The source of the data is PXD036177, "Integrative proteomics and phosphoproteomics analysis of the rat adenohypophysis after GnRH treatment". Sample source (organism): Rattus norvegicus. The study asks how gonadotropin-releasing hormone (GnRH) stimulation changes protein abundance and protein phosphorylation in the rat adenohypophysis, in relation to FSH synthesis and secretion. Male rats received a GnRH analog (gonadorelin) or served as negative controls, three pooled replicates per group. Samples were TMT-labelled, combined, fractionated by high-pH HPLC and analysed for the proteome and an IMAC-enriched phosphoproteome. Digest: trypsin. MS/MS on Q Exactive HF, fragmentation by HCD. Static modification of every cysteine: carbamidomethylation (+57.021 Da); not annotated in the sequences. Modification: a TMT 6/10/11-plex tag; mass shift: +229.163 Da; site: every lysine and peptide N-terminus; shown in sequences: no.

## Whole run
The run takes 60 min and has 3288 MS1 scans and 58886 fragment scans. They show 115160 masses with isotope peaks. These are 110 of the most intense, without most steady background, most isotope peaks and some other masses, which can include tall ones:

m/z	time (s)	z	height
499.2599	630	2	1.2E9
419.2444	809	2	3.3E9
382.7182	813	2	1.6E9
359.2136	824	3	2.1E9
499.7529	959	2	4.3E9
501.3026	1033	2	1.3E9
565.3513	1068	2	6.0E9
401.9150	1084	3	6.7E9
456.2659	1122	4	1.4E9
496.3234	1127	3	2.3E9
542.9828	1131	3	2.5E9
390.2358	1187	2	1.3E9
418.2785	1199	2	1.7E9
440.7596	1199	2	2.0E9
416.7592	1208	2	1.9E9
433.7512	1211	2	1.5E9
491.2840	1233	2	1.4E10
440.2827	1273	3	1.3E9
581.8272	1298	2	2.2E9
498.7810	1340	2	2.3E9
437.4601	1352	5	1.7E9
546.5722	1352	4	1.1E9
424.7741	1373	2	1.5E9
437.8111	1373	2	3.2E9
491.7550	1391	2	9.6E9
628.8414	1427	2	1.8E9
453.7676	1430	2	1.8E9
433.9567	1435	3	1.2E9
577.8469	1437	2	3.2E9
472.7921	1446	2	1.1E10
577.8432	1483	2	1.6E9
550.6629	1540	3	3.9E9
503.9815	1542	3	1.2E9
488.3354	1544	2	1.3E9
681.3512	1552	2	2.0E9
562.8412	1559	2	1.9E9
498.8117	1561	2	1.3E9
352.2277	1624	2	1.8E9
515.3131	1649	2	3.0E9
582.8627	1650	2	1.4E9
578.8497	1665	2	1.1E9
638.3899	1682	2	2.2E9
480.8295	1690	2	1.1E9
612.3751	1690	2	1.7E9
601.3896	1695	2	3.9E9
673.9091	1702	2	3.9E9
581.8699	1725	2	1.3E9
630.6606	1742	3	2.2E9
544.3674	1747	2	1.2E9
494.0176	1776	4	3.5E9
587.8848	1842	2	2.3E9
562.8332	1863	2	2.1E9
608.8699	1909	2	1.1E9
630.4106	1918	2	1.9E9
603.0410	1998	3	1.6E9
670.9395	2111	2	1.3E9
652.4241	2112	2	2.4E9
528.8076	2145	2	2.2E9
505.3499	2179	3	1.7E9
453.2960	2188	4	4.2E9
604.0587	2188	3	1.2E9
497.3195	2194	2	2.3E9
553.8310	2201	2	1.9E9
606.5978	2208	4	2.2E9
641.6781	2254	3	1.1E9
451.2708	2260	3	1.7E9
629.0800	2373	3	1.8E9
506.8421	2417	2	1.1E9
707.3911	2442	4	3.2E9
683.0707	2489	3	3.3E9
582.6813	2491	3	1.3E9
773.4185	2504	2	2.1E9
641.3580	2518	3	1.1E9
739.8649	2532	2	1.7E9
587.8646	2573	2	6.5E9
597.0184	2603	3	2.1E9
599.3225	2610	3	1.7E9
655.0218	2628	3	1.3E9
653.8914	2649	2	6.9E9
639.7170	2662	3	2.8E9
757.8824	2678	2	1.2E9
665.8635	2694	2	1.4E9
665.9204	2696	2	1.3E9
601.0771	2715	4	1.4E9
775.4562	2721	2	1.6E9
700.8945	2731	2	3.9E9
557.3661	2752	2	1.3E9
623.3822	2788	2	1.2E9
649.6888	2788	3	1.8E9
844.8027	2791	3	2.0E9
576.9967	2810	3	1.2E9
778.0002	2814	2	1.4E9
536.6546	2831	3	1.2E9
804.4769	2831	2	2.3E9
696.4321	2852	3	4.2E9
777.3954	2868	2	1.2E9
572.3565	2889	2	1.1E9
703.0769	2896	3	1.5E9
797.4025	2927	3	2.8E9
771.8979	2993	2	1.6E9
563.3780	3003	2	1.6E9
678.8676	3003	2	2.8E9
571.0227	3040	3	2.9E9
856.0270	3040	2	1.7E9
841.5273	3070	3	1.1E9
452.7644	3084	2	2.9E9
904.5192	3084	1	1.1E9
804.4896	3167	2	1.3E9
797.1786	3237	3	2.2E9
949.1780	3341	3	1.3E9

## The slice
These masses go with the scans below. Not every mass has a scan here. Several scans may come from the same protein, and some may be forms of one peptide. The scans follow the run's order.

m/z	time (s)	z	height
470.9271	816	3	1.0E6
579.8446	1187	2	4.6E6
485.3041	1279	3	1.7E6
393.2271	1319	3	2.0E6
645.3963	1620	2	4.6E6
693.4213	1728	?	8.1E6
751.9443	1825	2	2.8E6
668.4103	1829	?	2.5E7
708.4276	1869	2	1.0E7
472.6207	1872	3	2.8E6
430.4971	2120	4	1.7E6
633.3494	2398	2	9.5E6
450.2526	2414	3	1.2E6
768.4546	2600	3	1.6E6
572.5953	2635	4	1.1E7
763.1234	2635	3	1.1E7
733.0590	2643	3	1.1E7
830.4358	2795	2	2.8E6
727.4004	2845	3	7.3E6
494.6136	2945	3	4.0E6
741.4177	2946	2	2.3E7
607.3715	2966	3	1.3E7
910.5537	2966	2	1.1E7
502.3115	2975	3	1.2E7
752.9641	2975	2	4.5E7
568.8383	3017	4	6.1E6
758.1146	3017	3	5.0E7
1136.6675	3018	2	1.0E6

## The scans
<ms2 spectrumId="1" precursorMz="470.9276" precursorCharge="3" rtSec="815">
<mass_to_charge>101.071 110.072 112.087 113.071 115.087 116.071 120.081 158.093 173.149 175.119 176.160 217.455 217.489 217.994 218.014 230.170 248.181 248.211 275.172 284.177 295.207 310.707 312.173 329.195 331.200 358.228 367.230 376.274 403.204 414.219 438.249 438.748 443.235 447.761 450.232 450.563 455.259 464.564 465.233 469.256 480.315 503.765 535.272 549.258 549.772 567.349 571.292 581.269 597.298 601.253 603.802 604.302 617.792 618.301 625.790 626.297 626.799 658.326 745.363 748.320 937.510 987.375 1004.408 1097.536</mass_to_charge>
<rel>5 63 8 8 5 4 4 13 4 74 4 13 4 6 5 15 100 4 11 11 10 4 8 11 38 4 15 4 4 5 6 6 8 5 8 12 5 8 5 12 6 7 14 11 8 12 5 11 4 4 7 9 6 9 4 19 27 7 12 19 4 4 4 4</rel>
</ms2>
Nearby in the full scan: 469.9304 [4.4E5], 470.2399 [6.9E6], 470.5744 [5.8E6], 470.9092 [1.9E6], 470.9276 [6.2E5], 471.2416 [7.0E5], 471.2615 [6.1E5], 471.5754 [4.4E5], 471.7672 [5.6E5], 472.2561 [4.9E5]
Match: HLSVSSQNPGR [99%]
From: mitogen-activated protein kinase kinase kinase (Map3k3, A6HK01)
Identified fragments: 101.07 is immonium Q, 110.07 is immonium H, 112.09 is immonium R-17, 158.09 is y1-17, 175.12 is y1, 230.17 is whole tag, 275.17 is b3-18(2+), 284.18 is b3(2+), 329.20 is y3, 367.23 is b1, 443.24 is y4, 480.32 is b2, 567.35 is b3, 571.29 is y5, 658.33 is y6, 745.36 is y7

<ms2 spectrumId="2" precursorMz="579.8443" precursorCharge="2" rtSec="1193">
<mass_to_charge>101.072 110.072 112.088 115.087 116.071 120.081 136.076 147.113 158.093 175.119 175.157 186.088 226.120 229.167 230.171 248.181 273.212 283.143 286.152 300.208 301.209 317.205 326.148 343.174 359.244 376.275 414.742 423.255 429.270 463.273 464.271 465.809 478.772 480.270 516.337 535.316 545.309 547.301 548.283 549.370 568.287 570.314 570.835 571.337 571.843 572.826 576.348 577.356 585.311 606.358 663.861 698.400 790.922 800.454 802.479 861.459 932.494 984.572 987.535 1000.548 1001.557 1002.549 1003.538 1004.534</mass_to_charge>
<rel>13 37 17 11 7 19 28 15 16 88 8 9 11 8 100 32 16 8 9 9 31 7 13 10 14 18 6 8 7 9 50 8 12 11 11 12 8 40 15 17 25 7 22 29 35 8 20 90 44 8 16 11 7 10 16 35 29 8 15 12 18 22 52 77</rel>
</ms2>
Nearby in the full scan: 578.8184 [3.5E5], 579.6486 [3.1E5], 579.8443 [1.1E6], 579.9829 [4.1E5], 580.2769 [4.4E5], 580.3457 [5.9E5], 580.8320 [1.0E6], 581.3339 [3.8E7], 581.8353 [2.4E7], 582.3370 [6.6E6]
Match: SISPWLAR [20%]; else RLDADLAR [10%]
More than one peptide fits the precursor and some of the fragments.
From: Zinc finger and BTB domain-containing protein 46 (Zbtb46, A6KM10), if the peptide is right
Identified fragments (top candidate): 112.09 is immonium R-17, 158.09 is y1-17, 175.12 is y1, 230.17 is whole tag, 317.21 is b1, 359.24 is y3, 545.31 is y4, 570.84 is prec-18(2+), 571.34 is prec-17(2+), 571.84 is prec-17(2+)+i, 800.45 is b5, 984.57 is b7

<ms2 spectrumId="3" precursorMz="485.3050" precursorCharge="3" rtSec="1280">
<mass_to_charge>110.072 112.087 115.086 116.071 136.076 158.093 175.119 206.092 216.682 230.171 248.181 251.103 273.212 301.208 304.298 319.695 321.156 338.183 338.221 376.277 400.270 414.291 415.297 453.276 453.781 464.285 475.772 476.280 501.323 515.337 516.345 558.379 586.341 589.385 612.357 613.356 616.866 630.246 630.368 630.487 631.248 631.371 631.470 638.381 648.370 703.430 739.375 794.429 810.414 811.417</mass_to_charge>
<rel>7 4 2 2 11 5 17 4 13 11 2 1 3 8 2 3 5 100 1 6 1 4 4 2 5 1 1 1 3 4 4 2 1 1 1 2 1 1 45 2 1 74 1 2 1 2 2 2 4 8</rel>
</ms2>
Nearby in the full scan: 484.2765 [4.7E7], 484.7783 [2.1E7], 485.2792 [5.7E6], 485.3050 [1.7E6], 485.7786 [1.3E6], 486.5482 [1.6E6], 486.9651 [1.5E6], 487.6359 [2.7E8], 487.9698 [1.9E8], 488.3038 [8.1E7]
Match: AVTHLNNVK [90%]
From: Heterogeneous nuclear ribonucleoprotein L-like (Hnrnpll, A0ABK0M262)
Identified fragments: 110.07 is immonium H, 230.17 is whole tag, 273.21 is a1, 301.21 is b1, 319.70 is b4(2+), 376.28 is y1, 400.27 is b2, 501.32 is b3, 589.39 is y3, 638.38 is b4, 703.43 is y4

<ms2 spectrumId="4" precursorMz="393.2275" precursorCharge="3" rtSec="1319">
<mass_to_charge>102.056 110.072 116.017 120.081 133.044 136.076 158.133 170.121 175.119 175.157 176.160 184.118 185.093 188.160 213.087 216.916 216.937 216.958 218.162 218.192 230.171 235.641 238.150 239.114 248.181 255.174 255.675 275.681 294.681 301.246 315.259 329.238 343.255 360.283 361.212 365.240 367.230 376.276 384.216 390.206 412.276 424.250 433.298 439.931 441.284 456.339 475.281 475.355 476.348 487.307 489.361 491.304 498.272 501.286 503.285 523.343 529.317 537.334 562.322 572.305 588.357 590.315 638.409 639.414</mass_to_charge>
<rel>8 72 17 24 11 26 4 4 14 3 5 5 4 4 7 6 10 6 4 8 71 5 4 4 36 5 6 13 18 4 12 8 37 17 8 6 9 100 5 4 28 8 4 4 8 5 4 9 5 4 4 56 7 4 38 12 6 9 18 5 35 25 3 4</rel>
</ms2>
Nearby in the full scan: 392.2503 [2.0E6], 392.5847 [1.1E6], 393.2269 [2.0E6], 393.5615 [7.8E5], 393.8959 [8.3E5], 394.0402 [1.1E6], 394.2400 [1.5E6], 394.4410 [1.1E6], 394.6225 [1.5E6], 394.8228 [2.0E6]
Match: unidentified

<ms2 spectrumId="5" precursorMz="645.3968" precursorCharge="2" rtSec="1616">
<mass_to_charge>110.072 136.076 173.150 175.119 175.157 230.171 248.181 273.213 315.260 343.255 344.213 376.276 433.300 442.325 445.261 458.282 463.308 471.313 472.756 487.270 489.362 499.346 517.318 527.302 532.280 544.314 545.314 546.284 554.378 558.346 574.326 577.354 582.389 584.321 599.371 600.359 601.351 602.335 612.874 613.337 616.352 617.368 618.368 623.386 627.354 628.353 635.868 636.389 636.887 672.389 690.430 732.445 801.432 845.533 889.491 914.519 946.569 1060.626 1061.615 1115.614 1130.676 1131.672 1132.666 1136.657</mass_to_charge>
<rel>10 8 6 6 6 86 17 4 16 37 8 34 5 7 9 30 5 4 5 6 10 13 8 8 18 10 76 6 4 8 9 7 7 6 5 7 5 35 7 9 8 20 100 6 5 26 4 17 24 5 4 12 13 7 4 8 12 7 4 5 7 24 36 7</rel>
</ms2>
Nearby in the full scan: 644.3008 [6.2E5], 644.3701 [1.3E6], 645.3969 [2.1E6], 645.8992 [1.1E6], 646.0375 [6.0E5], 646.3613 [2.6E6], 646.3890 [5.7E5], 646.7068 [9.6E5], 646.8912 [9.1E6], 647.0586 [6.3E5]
Match: NTINEIK [99%]
From: Lysophosphatidylcholine acyltransferase 2 (Lpcat2, P0C1Q3)
Identified fragments: 230.17 is whole tag, 344.21 is b1, 376.28 is y1, 445.26 is b2, 489.36 is y2, 558.35 is b3, 636.39 is prec-18(2+), 636.89 is prec-17(2+), 672.39 is b4, 732.45 is y4, 801.43 is b5, 845.53 is y5, 914.52 is b6, 946.57 is y6

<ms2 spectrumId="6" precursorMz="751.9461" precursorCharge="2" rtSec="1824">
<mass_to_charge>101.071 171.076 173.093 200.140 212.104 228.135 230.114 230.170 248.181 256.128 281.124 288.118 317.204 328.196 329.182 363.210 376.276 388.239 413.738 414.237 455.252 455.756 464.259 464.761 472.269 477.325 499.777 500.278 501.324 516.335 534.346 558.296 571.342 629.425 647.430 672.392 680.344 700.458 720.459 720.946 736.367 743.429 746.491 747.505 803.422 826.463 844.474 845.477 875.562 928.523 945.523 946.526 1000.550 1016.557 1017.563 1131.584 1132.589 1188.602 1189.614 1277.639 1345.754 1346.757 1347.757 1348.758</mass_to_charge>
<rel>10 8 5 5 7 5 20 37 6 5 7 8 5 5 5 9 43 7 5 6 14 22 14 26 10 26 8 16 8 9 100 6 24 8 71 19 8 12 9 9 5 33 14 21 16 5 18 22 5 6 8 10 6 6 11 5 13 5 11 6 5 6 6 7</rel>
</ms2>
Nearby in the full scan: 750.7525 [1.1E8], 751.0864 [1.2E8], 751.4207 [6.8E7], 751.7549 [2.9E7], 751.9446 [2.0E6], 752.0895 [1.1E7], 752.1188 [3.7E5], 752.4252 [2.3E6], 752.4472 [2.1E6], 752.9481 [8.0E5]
Match: SAIMGNPQVK [60%]
From: Hemoglobin subunit beta-2 (P11517) (or a close relative), if the peptide is right
Identified fragments: 101.07 is immonium Q, 230.17 is whole tag, 317.20 is b1, 376.28 is y1, 388.24 is b2, 501.32 is b3, 700.46 is y4, 743.43 is prec-17(2+), 803.42 is b6

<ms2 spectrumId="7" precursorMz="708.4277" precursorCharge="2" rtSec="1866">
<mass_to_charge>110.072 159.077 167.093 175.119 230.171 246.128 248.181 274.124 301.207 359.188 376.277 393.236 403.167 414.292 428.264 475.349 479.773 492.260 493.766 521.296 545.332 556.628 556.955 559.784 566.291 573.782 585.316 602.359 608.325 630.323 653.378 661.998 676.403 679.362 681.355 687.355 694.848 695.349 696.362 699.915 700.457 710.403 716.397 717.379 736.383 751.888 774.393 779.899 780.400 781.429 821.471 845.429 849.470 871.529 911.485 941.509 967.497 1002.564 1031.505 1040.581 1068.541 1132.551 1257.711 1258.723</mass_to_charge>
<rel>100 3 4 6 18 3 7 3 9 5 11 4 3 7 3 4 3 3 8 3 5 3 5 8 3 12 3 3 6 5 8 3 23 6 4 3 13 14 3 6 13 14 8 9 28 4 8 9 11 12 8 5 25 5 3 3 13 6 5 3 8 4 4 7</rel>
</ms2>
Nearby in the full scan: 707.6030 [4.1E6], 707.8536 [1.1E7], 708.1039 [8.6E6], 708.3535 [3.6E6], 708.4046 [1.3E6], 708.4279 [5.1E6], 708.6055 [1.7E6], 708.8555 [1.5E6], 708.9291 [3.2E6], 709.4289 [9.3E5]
Match: AIMGNPQVK [99%]
From: Hemoglobin subunit beta-2 (P11517) (or a close relative)
Identified fragments: 230.17 is whole tag, 301.21 is b1, 376.28 is y1, 414.29 is b2, 475.35 is y2, 545.33 is b3, 602.36 is b4, 699.92 is prec-17(2+), 700.46 is y4, 716.40 is b5, 871.53 is y6, 941.51 is b7, 1002.56 is y7, 1040.58 is b8

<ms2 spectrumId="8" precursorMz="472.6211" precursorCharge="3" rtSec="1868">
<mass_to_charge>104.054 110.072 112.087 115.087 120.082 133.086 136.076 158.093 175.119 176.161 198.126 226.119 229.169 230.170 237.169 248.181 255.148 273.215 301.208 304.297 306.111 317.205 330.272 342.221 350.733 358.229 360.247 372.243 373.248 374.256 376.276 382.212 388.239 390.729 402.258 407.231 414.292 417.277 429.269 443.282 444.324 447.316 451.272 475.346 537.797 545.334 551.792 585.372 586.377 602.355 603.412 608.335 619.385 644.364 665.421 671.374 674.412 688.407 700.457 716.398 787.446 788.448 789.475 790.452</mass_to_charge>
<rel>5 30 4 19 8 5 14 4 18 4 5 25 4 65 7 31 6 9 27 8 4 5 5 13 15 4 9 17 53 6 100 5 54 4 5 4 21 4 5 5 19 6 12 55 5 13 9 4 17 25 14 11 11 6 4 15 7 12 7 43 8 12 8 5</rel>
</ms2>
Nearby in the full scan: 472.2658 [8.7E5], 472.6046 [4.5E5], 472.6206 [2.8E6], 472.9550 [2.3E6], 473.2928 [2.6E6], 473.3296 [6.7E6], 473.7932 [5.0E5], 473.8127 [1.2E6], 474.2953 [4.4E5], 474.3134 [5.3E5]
The same neutral mass as scan 7, in a different charge state and at about the same time. The peaks in common include scan 7's b1, b2, b3, b4, b5, y1, y2 and y4.
Match: AIMGNPQVK [99%]
From: Hemoglobin subunit beta-2 (P11517) (or a close relative)
Identified fragments: 104.05 is immonium M, 230.17 is whole tag, 273.22 is a1, 301.21 is b1, 342.22 is y4-17(2+), 350.73 is y4(2+), 376.28 is y1, 414.29 is b2, 475.35 is y2, 545.33 is b3, 586.38 is y3-17, 602.36 is b4, 688.41 is a5, 700.46 is y4, 716.40 is b5

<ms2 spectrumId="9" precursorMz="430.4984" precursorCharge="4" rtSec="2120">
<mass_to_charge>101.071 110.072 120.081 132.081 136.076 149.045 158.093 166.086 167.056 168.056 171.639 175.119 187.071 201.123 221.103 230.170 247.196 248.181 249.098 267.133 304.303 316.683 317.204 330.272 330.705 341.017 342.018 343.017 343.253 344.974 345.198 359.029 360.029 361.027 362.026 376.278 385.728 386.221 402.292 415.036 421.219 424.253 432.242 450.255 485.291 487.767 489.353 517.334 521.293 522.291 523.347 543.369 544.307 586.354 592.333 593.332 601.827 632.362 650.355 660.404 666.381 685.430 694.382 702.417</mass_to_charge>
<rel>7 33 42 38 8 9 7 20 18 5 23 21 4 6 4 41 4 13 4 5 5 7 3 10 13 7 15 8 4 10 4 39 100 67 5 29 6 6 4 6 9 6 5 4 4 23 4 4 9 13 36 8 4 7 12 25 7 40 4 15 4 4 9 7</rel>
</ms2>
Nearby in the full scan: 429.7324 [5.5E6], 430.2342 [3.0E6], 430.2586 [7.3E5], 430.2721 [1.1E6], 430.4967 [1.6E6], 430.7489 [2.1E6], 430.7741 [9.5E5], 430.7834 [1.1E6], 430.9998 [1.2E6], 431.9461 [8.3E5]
Match: unknown

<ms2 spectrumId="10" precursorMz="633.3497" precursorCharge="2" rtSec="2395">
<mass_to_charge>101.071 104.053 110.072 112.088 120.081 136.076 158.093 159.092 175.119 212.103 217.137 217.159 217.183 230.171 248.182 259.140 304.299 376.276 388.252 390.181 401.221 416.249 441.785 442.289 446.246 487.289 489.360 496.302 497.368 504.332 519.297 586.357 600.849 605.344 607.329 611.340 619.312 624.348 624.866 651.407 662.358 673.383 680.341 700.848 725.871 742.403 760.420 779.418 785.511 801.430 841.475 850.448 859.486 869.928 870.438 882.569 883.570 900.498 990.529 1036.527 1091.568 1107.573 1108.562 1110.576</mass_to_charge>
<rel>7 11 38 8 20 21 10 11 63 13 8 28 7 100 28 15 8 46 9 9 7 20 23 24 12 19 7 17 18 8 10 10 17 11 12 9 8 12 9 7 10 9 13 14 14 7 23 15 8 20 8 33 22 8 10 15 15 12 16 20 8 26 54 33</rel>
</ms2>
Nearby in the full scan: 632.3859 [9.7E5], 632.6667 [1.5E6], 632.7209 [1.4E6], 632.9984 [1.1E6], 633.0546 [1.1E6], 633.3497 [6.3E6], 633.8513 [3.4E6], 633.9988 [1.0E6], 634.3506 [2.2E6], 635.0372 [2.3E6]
Match: WAVSSVMTR [99%]
From: Actin-histidine N-methyltransferase (Setd3, G3V6U9)
Identified fragments: 104.05 is immonium M, 112.09 is immonium R-17, 158.09 is y1-17, 159.09 is immonium W, 175.12 is y1, 230.17 is whole tag, 259.14 is y2-17, 388.25 is a1, 390.18 is y3-17, 416.25 is b1, 487.29 is b2, 586.36 is b3, 624.35 is prec-18(2+), 673.38 is b4, 680.34 is y6, 742.40 is b5-18, 760.42 is b5, 779.42 is y7, 841.48 is b6-18, 850.45 is y8, 859.49 is b6, 990.53 is b7, 1091.57 is b8
Likely interfering peptide: TSTPQGVLPPAQLK/3 at m/z 632.39, with 376.28 is y1, 489.36 is y2, 519.30 is b3, 785.51 is y5, 801.43 is b6, 882.57 is y6, 900.50 is b7

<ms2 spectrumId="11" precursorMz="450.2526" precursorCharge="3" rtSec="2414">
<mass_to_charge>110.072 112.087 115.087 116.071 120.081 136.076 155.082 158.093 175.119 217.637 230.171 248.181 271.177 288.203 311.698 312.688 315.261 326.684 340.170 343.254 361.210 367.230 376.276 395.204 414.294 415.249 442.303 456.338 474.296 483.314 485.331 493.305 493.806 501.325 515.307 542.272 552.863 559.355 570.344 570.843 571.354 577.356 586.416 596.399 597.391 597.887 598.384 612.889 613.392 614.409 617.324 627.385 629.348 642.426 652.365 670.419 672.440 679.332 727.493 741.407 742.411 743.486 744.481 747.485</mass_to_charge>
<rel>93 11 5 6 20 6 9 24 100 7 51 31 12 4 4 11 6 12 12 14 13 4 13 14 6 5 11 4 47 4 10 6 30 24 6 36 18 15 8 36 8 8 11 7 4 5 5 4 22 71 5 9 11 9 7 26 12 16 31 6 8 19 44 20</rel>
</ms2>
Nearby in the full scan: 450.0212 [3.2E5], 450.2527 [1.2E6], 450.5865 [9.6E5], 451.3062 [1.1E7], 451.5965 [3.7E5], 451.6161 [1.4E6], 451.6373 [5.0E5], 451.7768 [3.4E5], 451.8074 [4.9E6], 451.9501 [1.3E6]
Match: MLPVHFYGR [99%]
From: Glycogen phosphorylase, brain form (Pygb, P53534) (or a close relative)
Identified fragments: 110.07 is immonium H, 112.09 is immonium R-17, 120.08 is immonium F, 136.08 is immonium Y, 158.09 is y1-17, 175.12 is y1, 230.17 is whole tag, 340.17 is y5(2+), 361.21 is b1, 395.20 is y3, 474.30 is b2, 542.27 is y4, 571.35 is b3, 642.43 is a4, 670.42 is b4, 679.33 is y5

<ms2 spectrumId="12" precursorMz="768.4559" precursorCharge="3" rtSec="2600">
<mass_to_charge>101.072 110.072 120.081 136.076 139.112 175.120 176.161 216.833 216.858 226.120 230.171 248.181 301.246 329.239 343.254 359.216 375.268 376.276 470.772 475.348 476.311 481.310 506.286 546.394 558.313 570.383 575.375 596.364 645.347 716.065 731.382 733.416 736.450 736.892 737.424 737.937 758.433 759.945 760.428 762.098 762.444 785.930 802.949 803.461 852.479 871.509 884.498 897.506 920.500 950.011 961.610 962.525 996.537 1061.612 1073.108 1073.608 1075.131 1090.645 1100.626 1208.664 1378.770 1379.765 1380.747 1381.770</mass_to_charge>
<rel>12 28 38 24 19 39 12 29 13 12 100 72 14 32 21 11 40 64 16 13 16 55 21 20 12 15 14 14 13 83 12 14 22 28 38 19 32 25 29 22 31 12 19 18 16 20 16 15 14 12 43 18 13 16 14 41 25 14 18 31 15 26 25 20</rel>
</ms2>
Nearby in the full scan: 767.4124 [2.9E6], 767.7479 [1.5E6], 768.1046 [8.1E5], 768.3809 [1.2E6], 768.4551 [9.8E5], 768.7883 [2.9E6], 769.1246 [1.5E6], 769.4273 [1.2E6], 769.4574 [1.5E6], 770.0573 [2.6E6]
Match: EAQSLISAAIEP[Oxidation]DKK [75%]
From: Serine and arginine rich splicing factor 11 (Srsf11, A0ABK0LAC0), if the peptide is right
Identified fragments: 101.07 is immonium Q, 230.17 is whole tag, 359.22 is b1, 376.28 is y1, 481.31 is y4(2+), 558.31 is b3, 645.35 is b4, 758.43 is b5, 762.44 is prec-18(3+), 871.51 is b6, 961.61 is y4, 1073.61 is y5-17, 1090.65 is y5, 1100.63 is b9

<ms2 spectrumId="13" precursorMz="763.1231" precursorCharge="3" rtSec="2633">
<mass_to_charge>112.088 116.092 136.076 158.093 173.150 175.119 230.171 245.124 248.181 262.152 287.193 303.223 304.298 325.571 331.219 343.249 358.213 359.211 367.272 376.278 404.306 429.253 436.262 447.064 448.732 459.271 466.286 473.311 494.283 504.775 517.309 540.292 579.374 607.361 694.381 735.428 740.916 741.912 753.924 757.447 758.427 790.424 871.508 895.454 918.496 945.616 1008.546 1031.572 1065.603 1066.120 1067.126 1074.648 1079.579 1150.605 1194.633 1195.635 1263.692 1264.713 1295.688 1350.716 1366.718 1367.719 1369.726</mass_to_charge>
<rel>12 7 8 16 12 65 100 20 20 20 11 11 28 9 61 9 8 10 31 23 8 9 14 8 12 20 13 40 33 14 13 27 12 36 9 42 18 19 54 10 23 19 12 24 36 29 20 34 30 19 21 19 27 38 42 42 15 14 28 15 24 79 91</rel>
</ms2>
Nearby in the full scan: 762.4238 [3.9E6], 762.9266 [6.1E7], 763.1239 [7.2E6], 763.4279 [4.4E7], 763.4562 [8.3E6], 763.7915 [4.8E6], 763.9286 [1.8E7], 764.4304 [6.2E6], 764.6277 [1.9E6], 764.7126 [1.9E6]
Match: EAQSLISAAIEPDKK [99%]
From: Serine and arginine rich splicing factor 11 (Srsf11, A0ABK0LAC0)
Identified fragments: 230.17 is whole tag, 331.22 is a1, 359.21 is b1, 367.27 is y2(2+), 376.28 is y1, 473.31 is y4(2+), 540.29 is b3-18, 757.45 is prec-17(3+), 758.43 is b5, 871.51 is b6, 945.62 is y4, 1074.65 is y5

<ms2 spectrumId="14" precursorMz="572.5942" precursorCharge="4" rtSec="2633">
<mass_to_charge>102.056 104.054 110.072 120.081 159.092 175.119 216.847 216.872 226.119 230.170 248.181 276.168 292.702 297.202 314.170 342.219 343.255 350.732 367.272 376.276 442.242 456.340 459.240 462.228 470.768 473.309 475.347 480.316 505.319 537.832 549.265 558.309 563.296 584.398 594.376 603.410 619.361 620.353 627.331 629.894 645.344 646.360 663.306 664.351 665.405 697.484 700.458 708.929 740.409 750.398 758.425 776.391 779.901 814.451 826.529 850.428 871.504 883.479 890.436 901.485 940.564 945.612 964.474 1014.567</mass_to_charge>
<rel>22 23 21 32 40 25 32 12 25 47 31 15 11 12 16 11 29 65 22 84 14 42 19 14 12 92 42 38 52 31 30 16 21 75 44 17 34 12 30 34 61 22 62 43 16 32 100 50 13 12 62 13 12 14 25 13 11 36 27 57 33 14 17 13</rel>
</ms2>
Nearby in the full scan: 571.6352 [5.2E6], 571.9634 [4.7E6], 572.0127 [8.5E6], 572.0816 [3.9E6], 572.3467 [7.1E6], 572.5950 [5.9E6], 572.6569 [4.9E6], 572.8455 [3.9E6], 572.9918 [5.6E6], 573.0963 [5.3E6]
The same neutral mass as scan 13, in a different charge state and at about the same time. Recurring here: that scan's b5, b6, y1, y2(2+), y4 and y4(2+).
Match: EAQSLISAAIEPDKK [99%]
From: Serine and arginine rich splicing factor 11 (Srsf11, A0ABK0LAC0)
Identified fragments: 102.06 is immonium E, 230.17 is whole tag, 314.17 is AIE internal, 367.27 is y2(2+), 376.28 is y1, 473.31 is y4(2+), 537.83 is y5(2+), 558.31 is b3, 594.38 is y6(2+), 627.33 is b4-18, 629.89 is y7(2+), 645.34 is b4, 665.41 is y8(2+), 708.93 is y9(2+), 740.41 is b5-18, 758.43 is b5, 871.50 is b6, 945.61 is y4

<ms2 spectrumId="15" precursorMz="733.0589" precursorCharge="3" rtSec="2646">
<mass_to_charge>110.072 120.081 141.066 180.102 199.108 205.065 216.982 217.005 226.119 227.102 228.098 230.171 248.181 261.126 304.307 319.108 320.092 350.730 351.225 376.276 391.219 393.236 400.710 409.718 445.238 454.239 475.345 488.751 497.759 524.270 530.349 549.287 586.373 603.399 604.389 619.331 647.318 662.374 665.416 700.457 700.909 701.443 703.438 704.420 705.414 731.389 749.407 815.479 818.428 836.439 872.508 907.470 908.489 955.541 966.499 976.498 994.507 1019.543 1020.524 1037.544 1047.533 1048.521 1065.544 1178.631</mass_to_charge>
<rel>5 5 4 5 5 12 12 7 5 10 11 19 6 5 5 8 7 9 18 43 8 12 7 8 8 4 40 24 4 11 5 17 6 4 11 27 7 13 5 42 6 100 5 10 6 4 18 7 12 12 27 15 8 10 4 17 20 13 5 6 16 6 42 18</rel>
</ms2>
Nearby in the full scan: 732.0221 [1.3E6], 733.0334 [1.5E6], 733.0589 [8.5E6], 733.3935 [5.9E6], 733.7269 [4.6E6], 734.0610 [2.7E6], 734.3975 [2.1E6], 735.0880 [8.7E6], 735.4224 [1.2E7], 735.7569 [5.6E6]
Match: FGDLSSASAIM[Oxidation]GNPQ[Deamidated]VK [65%]; else FGDLSSASAIM[Oxidation]GN[Deamidated]PQVK [35%]
The fragments leave the site open.
From: Hemoglobin subunit beta-2 (P11517) (or a close relative)
Identified fragments (top candidate): 120.08 is immonium F, 199.11 is PQ[Deamidated]-28 internal, 205.07 is M[Oxidation]G internal, 227.10 is PQ[Deamidated] internal, 230.17 is whole tag, 261.13 is IM[Oxidation] internal, 319.11 is M[Oxidation]GN internal, 351.23 is y4(2+), 376.28 is y1, 475.35 is y2, 549.29 is b3, 604.39 is y3, 662.37 is b4, 701.44 is y4, 731.39 is b5-18, 749.41 is b5, 815.48 is y5, 818.43 is b6-18, 836.44 is b6, 872.51 is y6, 907.47 is b7, 955.54 is y7-64, 976.50 is b8-18, 994.51 is b8, 1019.54 is y7, 1037.54 is a9, 1047.53 is b9-18, 1065.54 is b9, 1178.63 is b10

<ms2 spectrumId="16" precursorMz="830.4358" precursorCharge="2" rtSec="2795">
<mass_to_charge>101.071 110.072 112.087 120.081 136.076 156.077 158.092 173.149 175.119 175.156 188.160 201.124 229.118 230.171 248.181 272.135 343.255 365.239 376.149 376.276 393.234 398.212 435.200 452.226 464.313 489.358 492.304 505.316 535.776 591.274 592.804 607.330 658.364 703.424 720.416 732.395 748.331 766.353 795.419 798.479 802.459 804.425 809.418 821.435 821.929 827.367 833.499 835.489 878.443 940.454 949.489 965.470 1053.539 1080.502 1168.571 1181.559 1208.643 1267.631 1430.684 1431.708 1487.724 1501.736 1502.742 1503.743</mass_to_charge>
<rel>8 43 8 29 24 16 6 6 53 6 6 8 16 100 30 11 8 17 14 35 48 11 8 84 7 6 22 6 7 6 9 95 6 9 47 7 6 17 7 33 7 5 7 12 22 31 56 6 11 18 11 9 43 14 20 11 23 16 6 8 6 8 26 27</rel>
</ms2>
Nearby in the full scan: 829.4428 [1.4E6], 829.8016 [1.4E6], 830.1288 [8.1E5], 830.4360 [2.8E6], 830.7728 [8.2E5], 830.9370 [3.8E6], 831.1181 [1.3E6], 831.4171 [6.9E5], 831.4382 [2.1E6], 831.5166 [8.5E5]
Match: YVDILPYDYNR [99%]
From: Receptor-type tyrosine-protein phosphatase C (Ptprc, P04157)
Identified fragments: 112.09 is immonium R-17, 136.08 is immonium Y, 158.09 is y1-17, 175.12 is y1, 201.12 is DI-28 internal, 229.12 is DI internal, 230.17 is whole tag, 272.14 is y2-17, 365.24 is a1, 376.15 is PYD internal, 393.23 is b1, 435.20 is y3-17, 452.23 is y3, 464.31 is a2, 492.30 is b2, 607.33 is b3, 720.42 is b4, 821.44 is prec-18(2+), 821.93 is prec-17(2+), 827.37 is y6, 833.50 is b5, 940.45 is y7, 1053.54 is y8, 1168.57 is y9, 1208.64 is b8, 1267.63 is y10

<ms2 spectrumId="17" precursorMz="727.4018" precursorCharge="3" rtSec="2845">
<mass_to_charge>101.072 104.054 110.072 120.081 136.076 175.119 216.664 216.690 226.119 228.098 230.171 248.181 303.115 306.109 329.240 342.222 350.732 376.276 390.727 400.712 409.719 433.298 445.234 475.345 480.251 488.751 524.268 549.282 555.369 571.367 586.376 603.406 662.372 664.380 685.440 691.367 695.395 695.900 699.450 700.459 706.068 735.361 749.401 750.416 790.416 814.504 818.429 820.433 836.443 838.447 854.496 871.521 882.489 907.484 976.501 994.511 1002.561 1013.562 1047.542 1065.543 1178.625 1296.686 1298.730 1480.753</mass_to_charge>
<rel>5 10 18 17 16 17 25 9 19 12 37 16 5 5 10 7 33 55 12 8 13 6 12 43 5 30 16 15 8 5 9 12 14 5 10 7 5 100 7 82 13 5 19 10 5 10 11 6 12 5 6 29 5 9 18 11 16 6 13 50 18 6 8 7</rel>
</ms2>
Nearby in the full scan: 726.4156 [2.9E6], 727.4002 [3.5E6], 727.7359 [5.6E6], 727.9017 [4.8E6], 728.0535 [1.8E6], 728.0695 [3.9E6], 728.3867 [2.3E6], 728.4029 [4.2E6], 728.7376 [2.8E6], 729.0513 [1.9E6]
Against scan 8, this peptide measures about 764.34 Da heavier. The peaks in common include that scan's y1, y2, y4 and y4(2+). Shifted by that mass: scan 8's b1 to 1065.54 (b9 here), b2 to 1178.63 (b10 here), b5 to 1480.75 (b13 here).
Match: FGDLSSASAIMGNPQVK [99%]
From: Hemoglobin subunit beta-2 (P11517) (or a close relative)
Identified fragments: 101.07 is immonium Q, 104.05 is immonium M, 120.08 is immonium F, 226.12 is PQ internal, 230.17 is whole tag, 303.12 is MGN internal, 342.22 is y4-17(2+), 350.73 is y4(2+), 376.28 is y1, 475.35 is y2, 549.28 is b3, 586.38 is y3-17, 603.41 is y3, 662.37 is b4, 700.46 is y4, 749.40 is b5, 814.50 is y5, 818.43 is b6-18, 836.44 is b6, 854.50 is y6-17, 871.52 is y6, 907.48 is b7, 976.50 is b8-18, 994.51 is b8, 1002.56 is y7, 1047.54 is b9-18, 1065.54 is b9, 1178.63 is b10, 1480.75 is b13

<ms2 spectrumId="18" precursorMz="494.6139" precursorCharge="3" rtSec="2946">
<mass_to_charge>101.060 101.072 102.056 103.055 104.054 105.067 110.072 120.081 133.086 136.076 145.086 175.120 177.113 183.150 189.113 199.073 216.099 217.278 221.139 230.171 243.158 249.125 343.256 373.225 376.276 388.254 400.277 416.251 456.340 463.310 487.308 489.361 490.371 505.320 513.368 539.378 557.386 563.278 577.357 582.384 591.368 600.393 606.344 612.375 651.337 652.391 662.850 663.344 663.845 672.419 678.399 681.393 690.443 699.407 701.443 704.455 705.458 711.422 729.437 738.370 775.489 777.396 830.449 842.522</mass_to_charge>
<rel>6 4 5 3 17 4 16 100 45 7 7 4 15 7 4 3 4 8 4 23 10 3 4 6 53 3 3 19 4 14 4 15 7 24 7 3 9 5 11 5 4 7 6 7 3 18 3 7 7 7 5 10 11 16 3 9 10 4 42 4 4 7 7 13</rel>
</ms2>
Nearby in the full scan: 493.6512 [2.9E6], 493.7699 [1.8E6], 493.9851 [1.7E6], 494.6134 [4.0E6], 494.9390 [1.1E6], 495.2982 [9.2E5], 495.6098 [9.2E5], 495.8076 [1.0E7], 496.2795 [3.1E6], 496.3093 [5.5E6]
Match: WPVSMFEK [99%]
From: Glycogen phosphorylase, brain form (Pygb, P53534)
Identified fragments: 102.06 is immonium E, 104.05 is immonium M, 120.08 is immonium F, 230.17 is whole tag, 376.28 is y1, 388.25 is a1, 416.25 is b1, 487.31 is y2-18, 505.32 is y2, 612.38 is b3, 652.39 is y3, 681.39 is b4-18, 699.41 is b4, 830.45 is b5

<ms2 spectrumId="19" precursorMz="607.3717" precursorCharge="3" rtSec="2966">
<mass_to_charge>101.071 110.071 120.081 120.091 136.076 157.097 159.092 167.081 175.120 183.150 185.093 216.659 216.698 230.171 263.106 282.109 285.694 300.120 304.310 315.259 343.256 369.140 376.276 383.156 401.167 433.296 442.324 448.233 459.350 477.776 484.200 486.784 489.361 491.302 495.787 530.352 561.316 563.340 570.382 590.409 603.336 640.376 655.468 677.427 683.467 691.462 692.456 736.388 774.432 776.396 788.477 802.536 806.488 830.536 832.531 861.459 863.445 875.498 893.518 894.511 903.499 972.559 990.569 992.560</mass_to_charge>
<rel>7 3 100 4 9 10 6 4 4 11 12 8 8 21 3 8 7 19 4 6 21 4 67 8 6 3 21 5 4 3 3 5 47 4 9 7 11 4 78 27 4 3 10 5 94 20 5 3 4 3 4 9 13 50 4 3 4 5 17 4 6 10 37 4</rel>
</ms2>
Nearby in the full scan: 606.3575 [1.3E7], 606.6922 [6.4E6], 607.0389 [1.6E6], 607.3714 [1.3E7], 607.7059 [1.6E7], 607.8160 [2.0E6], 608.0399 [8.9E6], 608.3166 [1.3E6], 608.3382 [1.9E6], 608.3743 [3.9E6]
Match: LVQLFPSDTTLK [99%]
From: Aspartate-beta-hydroxylase (Asph, A0ABK0M848)
Identified fragments: 101.07 is immonium Q, 120.08 is immonium F, 157.10 is PS-28 internal, 167.08 is PS-18 internal, 185.09 is PS internal, 230.17 is whole tag, 282.11 is PSD-18 internal, 300.12 is PSD internal, 315.26 is a1, 343.26 is b1, 376.28 is y1, 401.17 is PSDT internal, 442.32 is b2, 486.78 is y7-18(2+), 489.36 is y2, 495.79 is y7(2+), 570.38 is b3, 590.41 is y3, 655.47 is a4, 683.47 is b4, 691.46 is y4, 788.48 is y5-18, 802.54 is a5, 806.49 is y5, 830.54 is b5, 875.50 is y6-18, 893.52 is y6, 972.56 is y7-18, 990.57 is y7

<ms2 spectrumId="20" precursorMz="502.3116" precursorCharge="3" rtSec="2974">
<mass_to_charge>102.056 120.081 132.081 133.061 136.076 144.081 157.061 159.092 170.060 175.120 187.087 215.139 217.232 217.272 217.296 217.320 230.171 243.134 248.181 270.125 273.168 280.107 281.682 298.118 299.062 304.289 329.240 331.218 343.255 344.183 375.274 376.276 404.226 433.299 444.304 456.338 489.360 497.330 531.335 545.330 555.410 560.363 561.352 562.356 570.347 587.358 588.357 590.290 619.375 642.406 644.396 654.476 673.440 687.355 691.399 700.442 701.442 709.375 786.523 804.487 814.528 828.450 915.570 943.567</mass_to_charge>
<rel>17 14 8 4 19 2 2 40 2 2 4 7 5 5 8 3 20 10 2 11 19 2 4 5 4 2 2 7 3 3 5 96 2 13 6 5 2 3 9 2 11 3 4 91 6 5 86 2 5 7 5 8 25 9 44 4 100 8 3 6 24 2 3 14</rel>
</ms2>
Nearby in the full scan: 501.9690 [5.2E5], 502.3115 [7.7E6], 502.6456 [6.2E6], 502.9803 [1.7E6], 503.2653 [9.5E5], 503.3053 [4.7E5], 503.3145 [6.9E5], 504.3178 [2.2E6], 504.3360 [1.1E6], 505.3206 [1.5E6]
Match: TLSGLLEWK [99%]
From: Heterogeneous nuclear ribonucleoprotein L-like (Hnrnpll, A0ABK0M262)
Identified fragments: 102.06 is immonium E, 159.09 is immonium W, 215.14 is LE-28 internal, 230.17 is whole tag, 243.13 is LE internal, 273.17 is y2-17(2+), 281.68 is y2(2+), 331.22 is b1, 376.28 is y1, 444.30 is b2, 531.34 is b3, 545.33 is y2-17, 560.36 is a4, 562.36 is y2, 570.35 is b4-18, 588.36 is b4, 691.40 is y3, 701.44 is b5, 804.49 is y4, 814.53 is b6, 915.57 is a7, 943.57 is b7

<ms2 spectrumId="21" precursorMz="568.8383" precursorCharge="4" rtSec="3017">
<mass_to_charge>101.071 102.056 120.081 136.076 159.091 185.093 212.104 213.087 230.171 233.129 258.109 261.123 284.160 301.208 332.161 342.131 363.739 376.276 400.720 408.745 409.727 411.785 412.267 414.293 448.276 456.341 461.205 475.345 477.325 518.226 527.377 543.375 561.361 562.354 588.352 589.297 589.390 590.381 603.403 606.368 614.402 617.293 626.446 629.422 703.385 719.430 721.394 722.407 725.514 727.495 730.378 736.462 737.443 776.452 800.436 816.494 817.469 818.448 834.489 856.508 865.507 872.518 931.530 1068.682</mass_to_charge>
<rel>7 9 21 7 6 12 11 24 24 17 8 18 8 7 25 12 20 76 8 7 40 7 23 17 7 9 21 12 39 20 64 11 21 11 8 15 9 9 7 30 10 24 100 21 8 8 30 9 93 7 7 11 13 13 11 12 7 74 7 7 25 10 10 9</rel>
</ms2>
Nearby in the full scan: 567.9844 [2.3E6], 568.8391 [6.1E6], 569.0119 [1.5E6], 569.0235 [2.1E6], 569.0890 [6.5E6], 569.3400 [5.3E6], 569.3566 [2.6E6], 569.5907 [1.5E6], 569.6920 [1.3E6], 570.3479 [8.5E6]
Match: ALIVVPYAEGVIPDETK [99%]
From: Serine and arginine rich splicing factor 11 (Srsf11, A0ABK0LAC0)
Identified fragments: 102.06 is immonium E, 136.08 is immonium Y, 185.09 is PD-28 internal, 213.09 is PD internal, 230.17 is whole tag, 233.13 is PY-28 internal, 258.11 is AEG internal, 261.12 is PY internal, 301.21 is b1, 332.16 is PYA internal, 342.13 is PDE internal, 376.28 is y1, 400.72 is y5-18(2+), 409.73 is y5(2+), 414.29 is b2, 461.21 is PYAE internal, 477.33 is y2, 518.23 is PYAEG internal, 527.38 is b3, 588.35 is y3-18, 606.37 is y3, 617.29 is PYAEGV internal, 626.45 is b4, 703.39 is y4-18, 721.39 is y4, 725.51 is b5, 800.44 is y5-18, 818.45 is y5, 931.53 is y6

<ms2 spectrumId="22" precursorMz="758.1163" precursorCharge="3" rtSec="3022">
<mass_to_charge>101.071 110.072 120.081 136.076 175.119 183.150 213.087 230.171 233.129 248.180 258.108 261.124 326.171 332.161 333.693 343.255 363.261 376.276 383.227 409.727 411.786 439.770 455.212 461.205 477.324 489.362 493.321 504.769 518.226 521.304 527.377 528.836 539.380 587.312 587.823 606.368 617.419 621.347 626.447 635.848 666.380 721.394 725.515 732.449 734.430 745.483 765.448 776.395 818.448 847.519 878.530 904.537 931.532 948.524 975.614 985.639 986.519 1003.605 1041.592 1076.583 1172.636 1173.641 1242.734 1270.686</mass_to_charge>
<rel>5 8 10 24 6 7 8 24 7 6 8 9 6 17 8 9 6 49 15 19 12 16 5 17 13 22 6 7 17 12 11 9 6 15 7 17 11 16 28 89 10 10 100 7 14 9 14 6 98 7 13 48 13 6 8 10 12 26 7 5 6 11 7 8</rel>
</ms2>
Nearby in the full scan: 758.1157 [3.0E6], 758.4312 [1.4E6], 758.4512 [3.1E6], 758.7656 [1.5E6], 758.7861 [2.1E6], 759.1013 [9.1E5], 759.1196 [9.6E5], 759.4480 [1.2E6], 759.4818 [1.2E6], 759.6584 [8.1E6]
The same neutral mass as scan 21, at another charge and at about the same time. Recurring here: that scan's b5, y1, y2, y3, y4, y5, y5(2+) and y6.
Match: ALIVVPYAEGVIPDETK [99%]
From: Serine and arginine rich splicing factor 11 (Srsf11, A0ABK0LAC0)
Identified fragments: 136.08 is immonium Y, 213.09 is PD internal, 230.17 is whole tag, 233.13 is PY-28 internal, 258.11 is AEG internal, 261.12 is PY internal, 326.17 is IPD internal, 332.16 is PYA internal, 376.28 is y1, 409.73 is y5(2+), 455.21 is IPDE internal, 461.21 is PYAE internal, 477.32 is y2, 518.23 is PYAEG internal, 527.38 is b3, 606.37 is y3, 626.45 is b4, 635.85 is y10-17(2+), 721.39 is y4, 725.52 is b5, 818.45 is y5, 931.53 is y6, 985.64 is b7, 1242.73 is b10, 1270.69 is y10-17

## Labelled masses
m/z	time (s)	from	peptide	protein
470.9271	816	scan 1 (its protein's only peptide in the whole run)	HLSVSSQNPGR	Map3k3 (rests on one peptide)
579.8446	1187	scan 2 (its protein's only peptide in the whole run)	SISPWLAR (only a guess)	Zbtb46, if the peptide is right (rests on one peptide)
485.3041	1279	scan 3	AVTHLNNVK	Hnrnpll
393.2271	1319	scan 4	unknown	-
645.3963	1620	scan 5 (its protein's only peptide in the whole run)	NTINEIK	Lpcat2 (rests on one peptide)
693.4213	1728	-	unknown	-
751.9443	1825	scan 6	SAIMGNPQVK (uncertain)	Hemoglobin subunit beta-2 (P11517) (or a close relative), if the peptide is right
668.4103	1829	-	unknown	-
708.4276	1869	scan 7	AIMGNPQVK	Hemoglobin subunit beta-2 (P11517) (or a close relative)
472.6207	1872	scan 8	AIMGNPQVK	Hemoglobin subunit beta-2 (P11517) (or a close relative)
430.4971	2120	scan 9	unknown	-
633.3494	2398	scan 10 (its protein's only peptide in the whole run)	WAVSSVMTR	Setd3 (rests on one peptide)
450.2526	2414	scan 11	MLPVHFYGR	Pygb (or a close relative)
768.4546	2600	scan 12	EAQSLISAAIEP[Oxidation]DKK (uncertain)	Srsf11, if the peptide is right
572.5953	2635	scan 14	EAQSLISAAIEPDKK	Srsf11
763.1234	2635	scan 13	EAQSLISAAIEPDKK	Srsf11
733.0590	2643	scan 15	FGDLSSASAIM[Oxidation]GNPQ[Deamidated]VK (site uncertain)	Hemoglobin subunit beta-2 (P11517) (or a close relative)
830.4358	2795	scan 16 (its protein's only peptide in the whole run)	YVDILPYDYNR	Ptprc (rests on one peptide)
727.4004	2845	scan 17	FGDLSSASAIMGNPQVK	Hemoglobin subunit beta-2 (P11517) (or a close relative)
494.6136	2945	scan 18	WPVSMFEK	Pygb
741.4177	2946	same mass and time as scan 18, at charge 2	WPVSMFEK	Pygb
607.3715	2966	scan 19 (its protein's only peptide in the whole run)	LVQLFPSDTTLK	Asph (rests on one peptide)
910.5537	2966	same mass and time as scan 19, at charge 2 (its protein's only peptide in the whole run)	LVQLFPSDTTLK	Asph (rests on one peptide)
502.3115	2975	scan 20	TLSGLLEWK	Hnrnpll
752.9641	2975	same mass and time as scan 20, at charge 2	TLSGLLEWK	Hnrnpll
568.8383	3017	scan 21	ALIVVPYAEGVIPDETK	Srsf11
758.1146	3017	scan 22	ALIVVPYAEGVIPDETK	Srsf11
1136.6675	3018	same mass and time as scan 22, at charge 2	ALIVVPYAEGVIPDETK	Srsf11

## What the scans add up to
- Scans 3 and 20: 2 peptides of Heterogeneous nuclear ribonucleoprotein L-like (Hnrnpll, A0ABK0M262). These scans cover residues 437-445 and 545-553 of its 591 residues.
- Scans 7, 8, 15 and 17: 2 peptides of Hemoglobin subunit beta-2 (P11517). These scans cover residues 46-62 of its 147 residues. Scan 6 may belong here too.
- Scans 11 and 18: 2 peptides of Glycogen phosphorylase, brain form (Pygb, P53534). These scans cover residues 198-206 and 388-395 of its 838 residues. 1 of the peptides could also come from a close relative.
- Scans 13, 14, 21 and 22: 2 peptides of Serine and arginine rich splicing factor 11 (Srsf11, A0ABK0LAC0). These scans cover residues 133-149 and 257-271 of its 512 residues. Scan 12 may belong here too.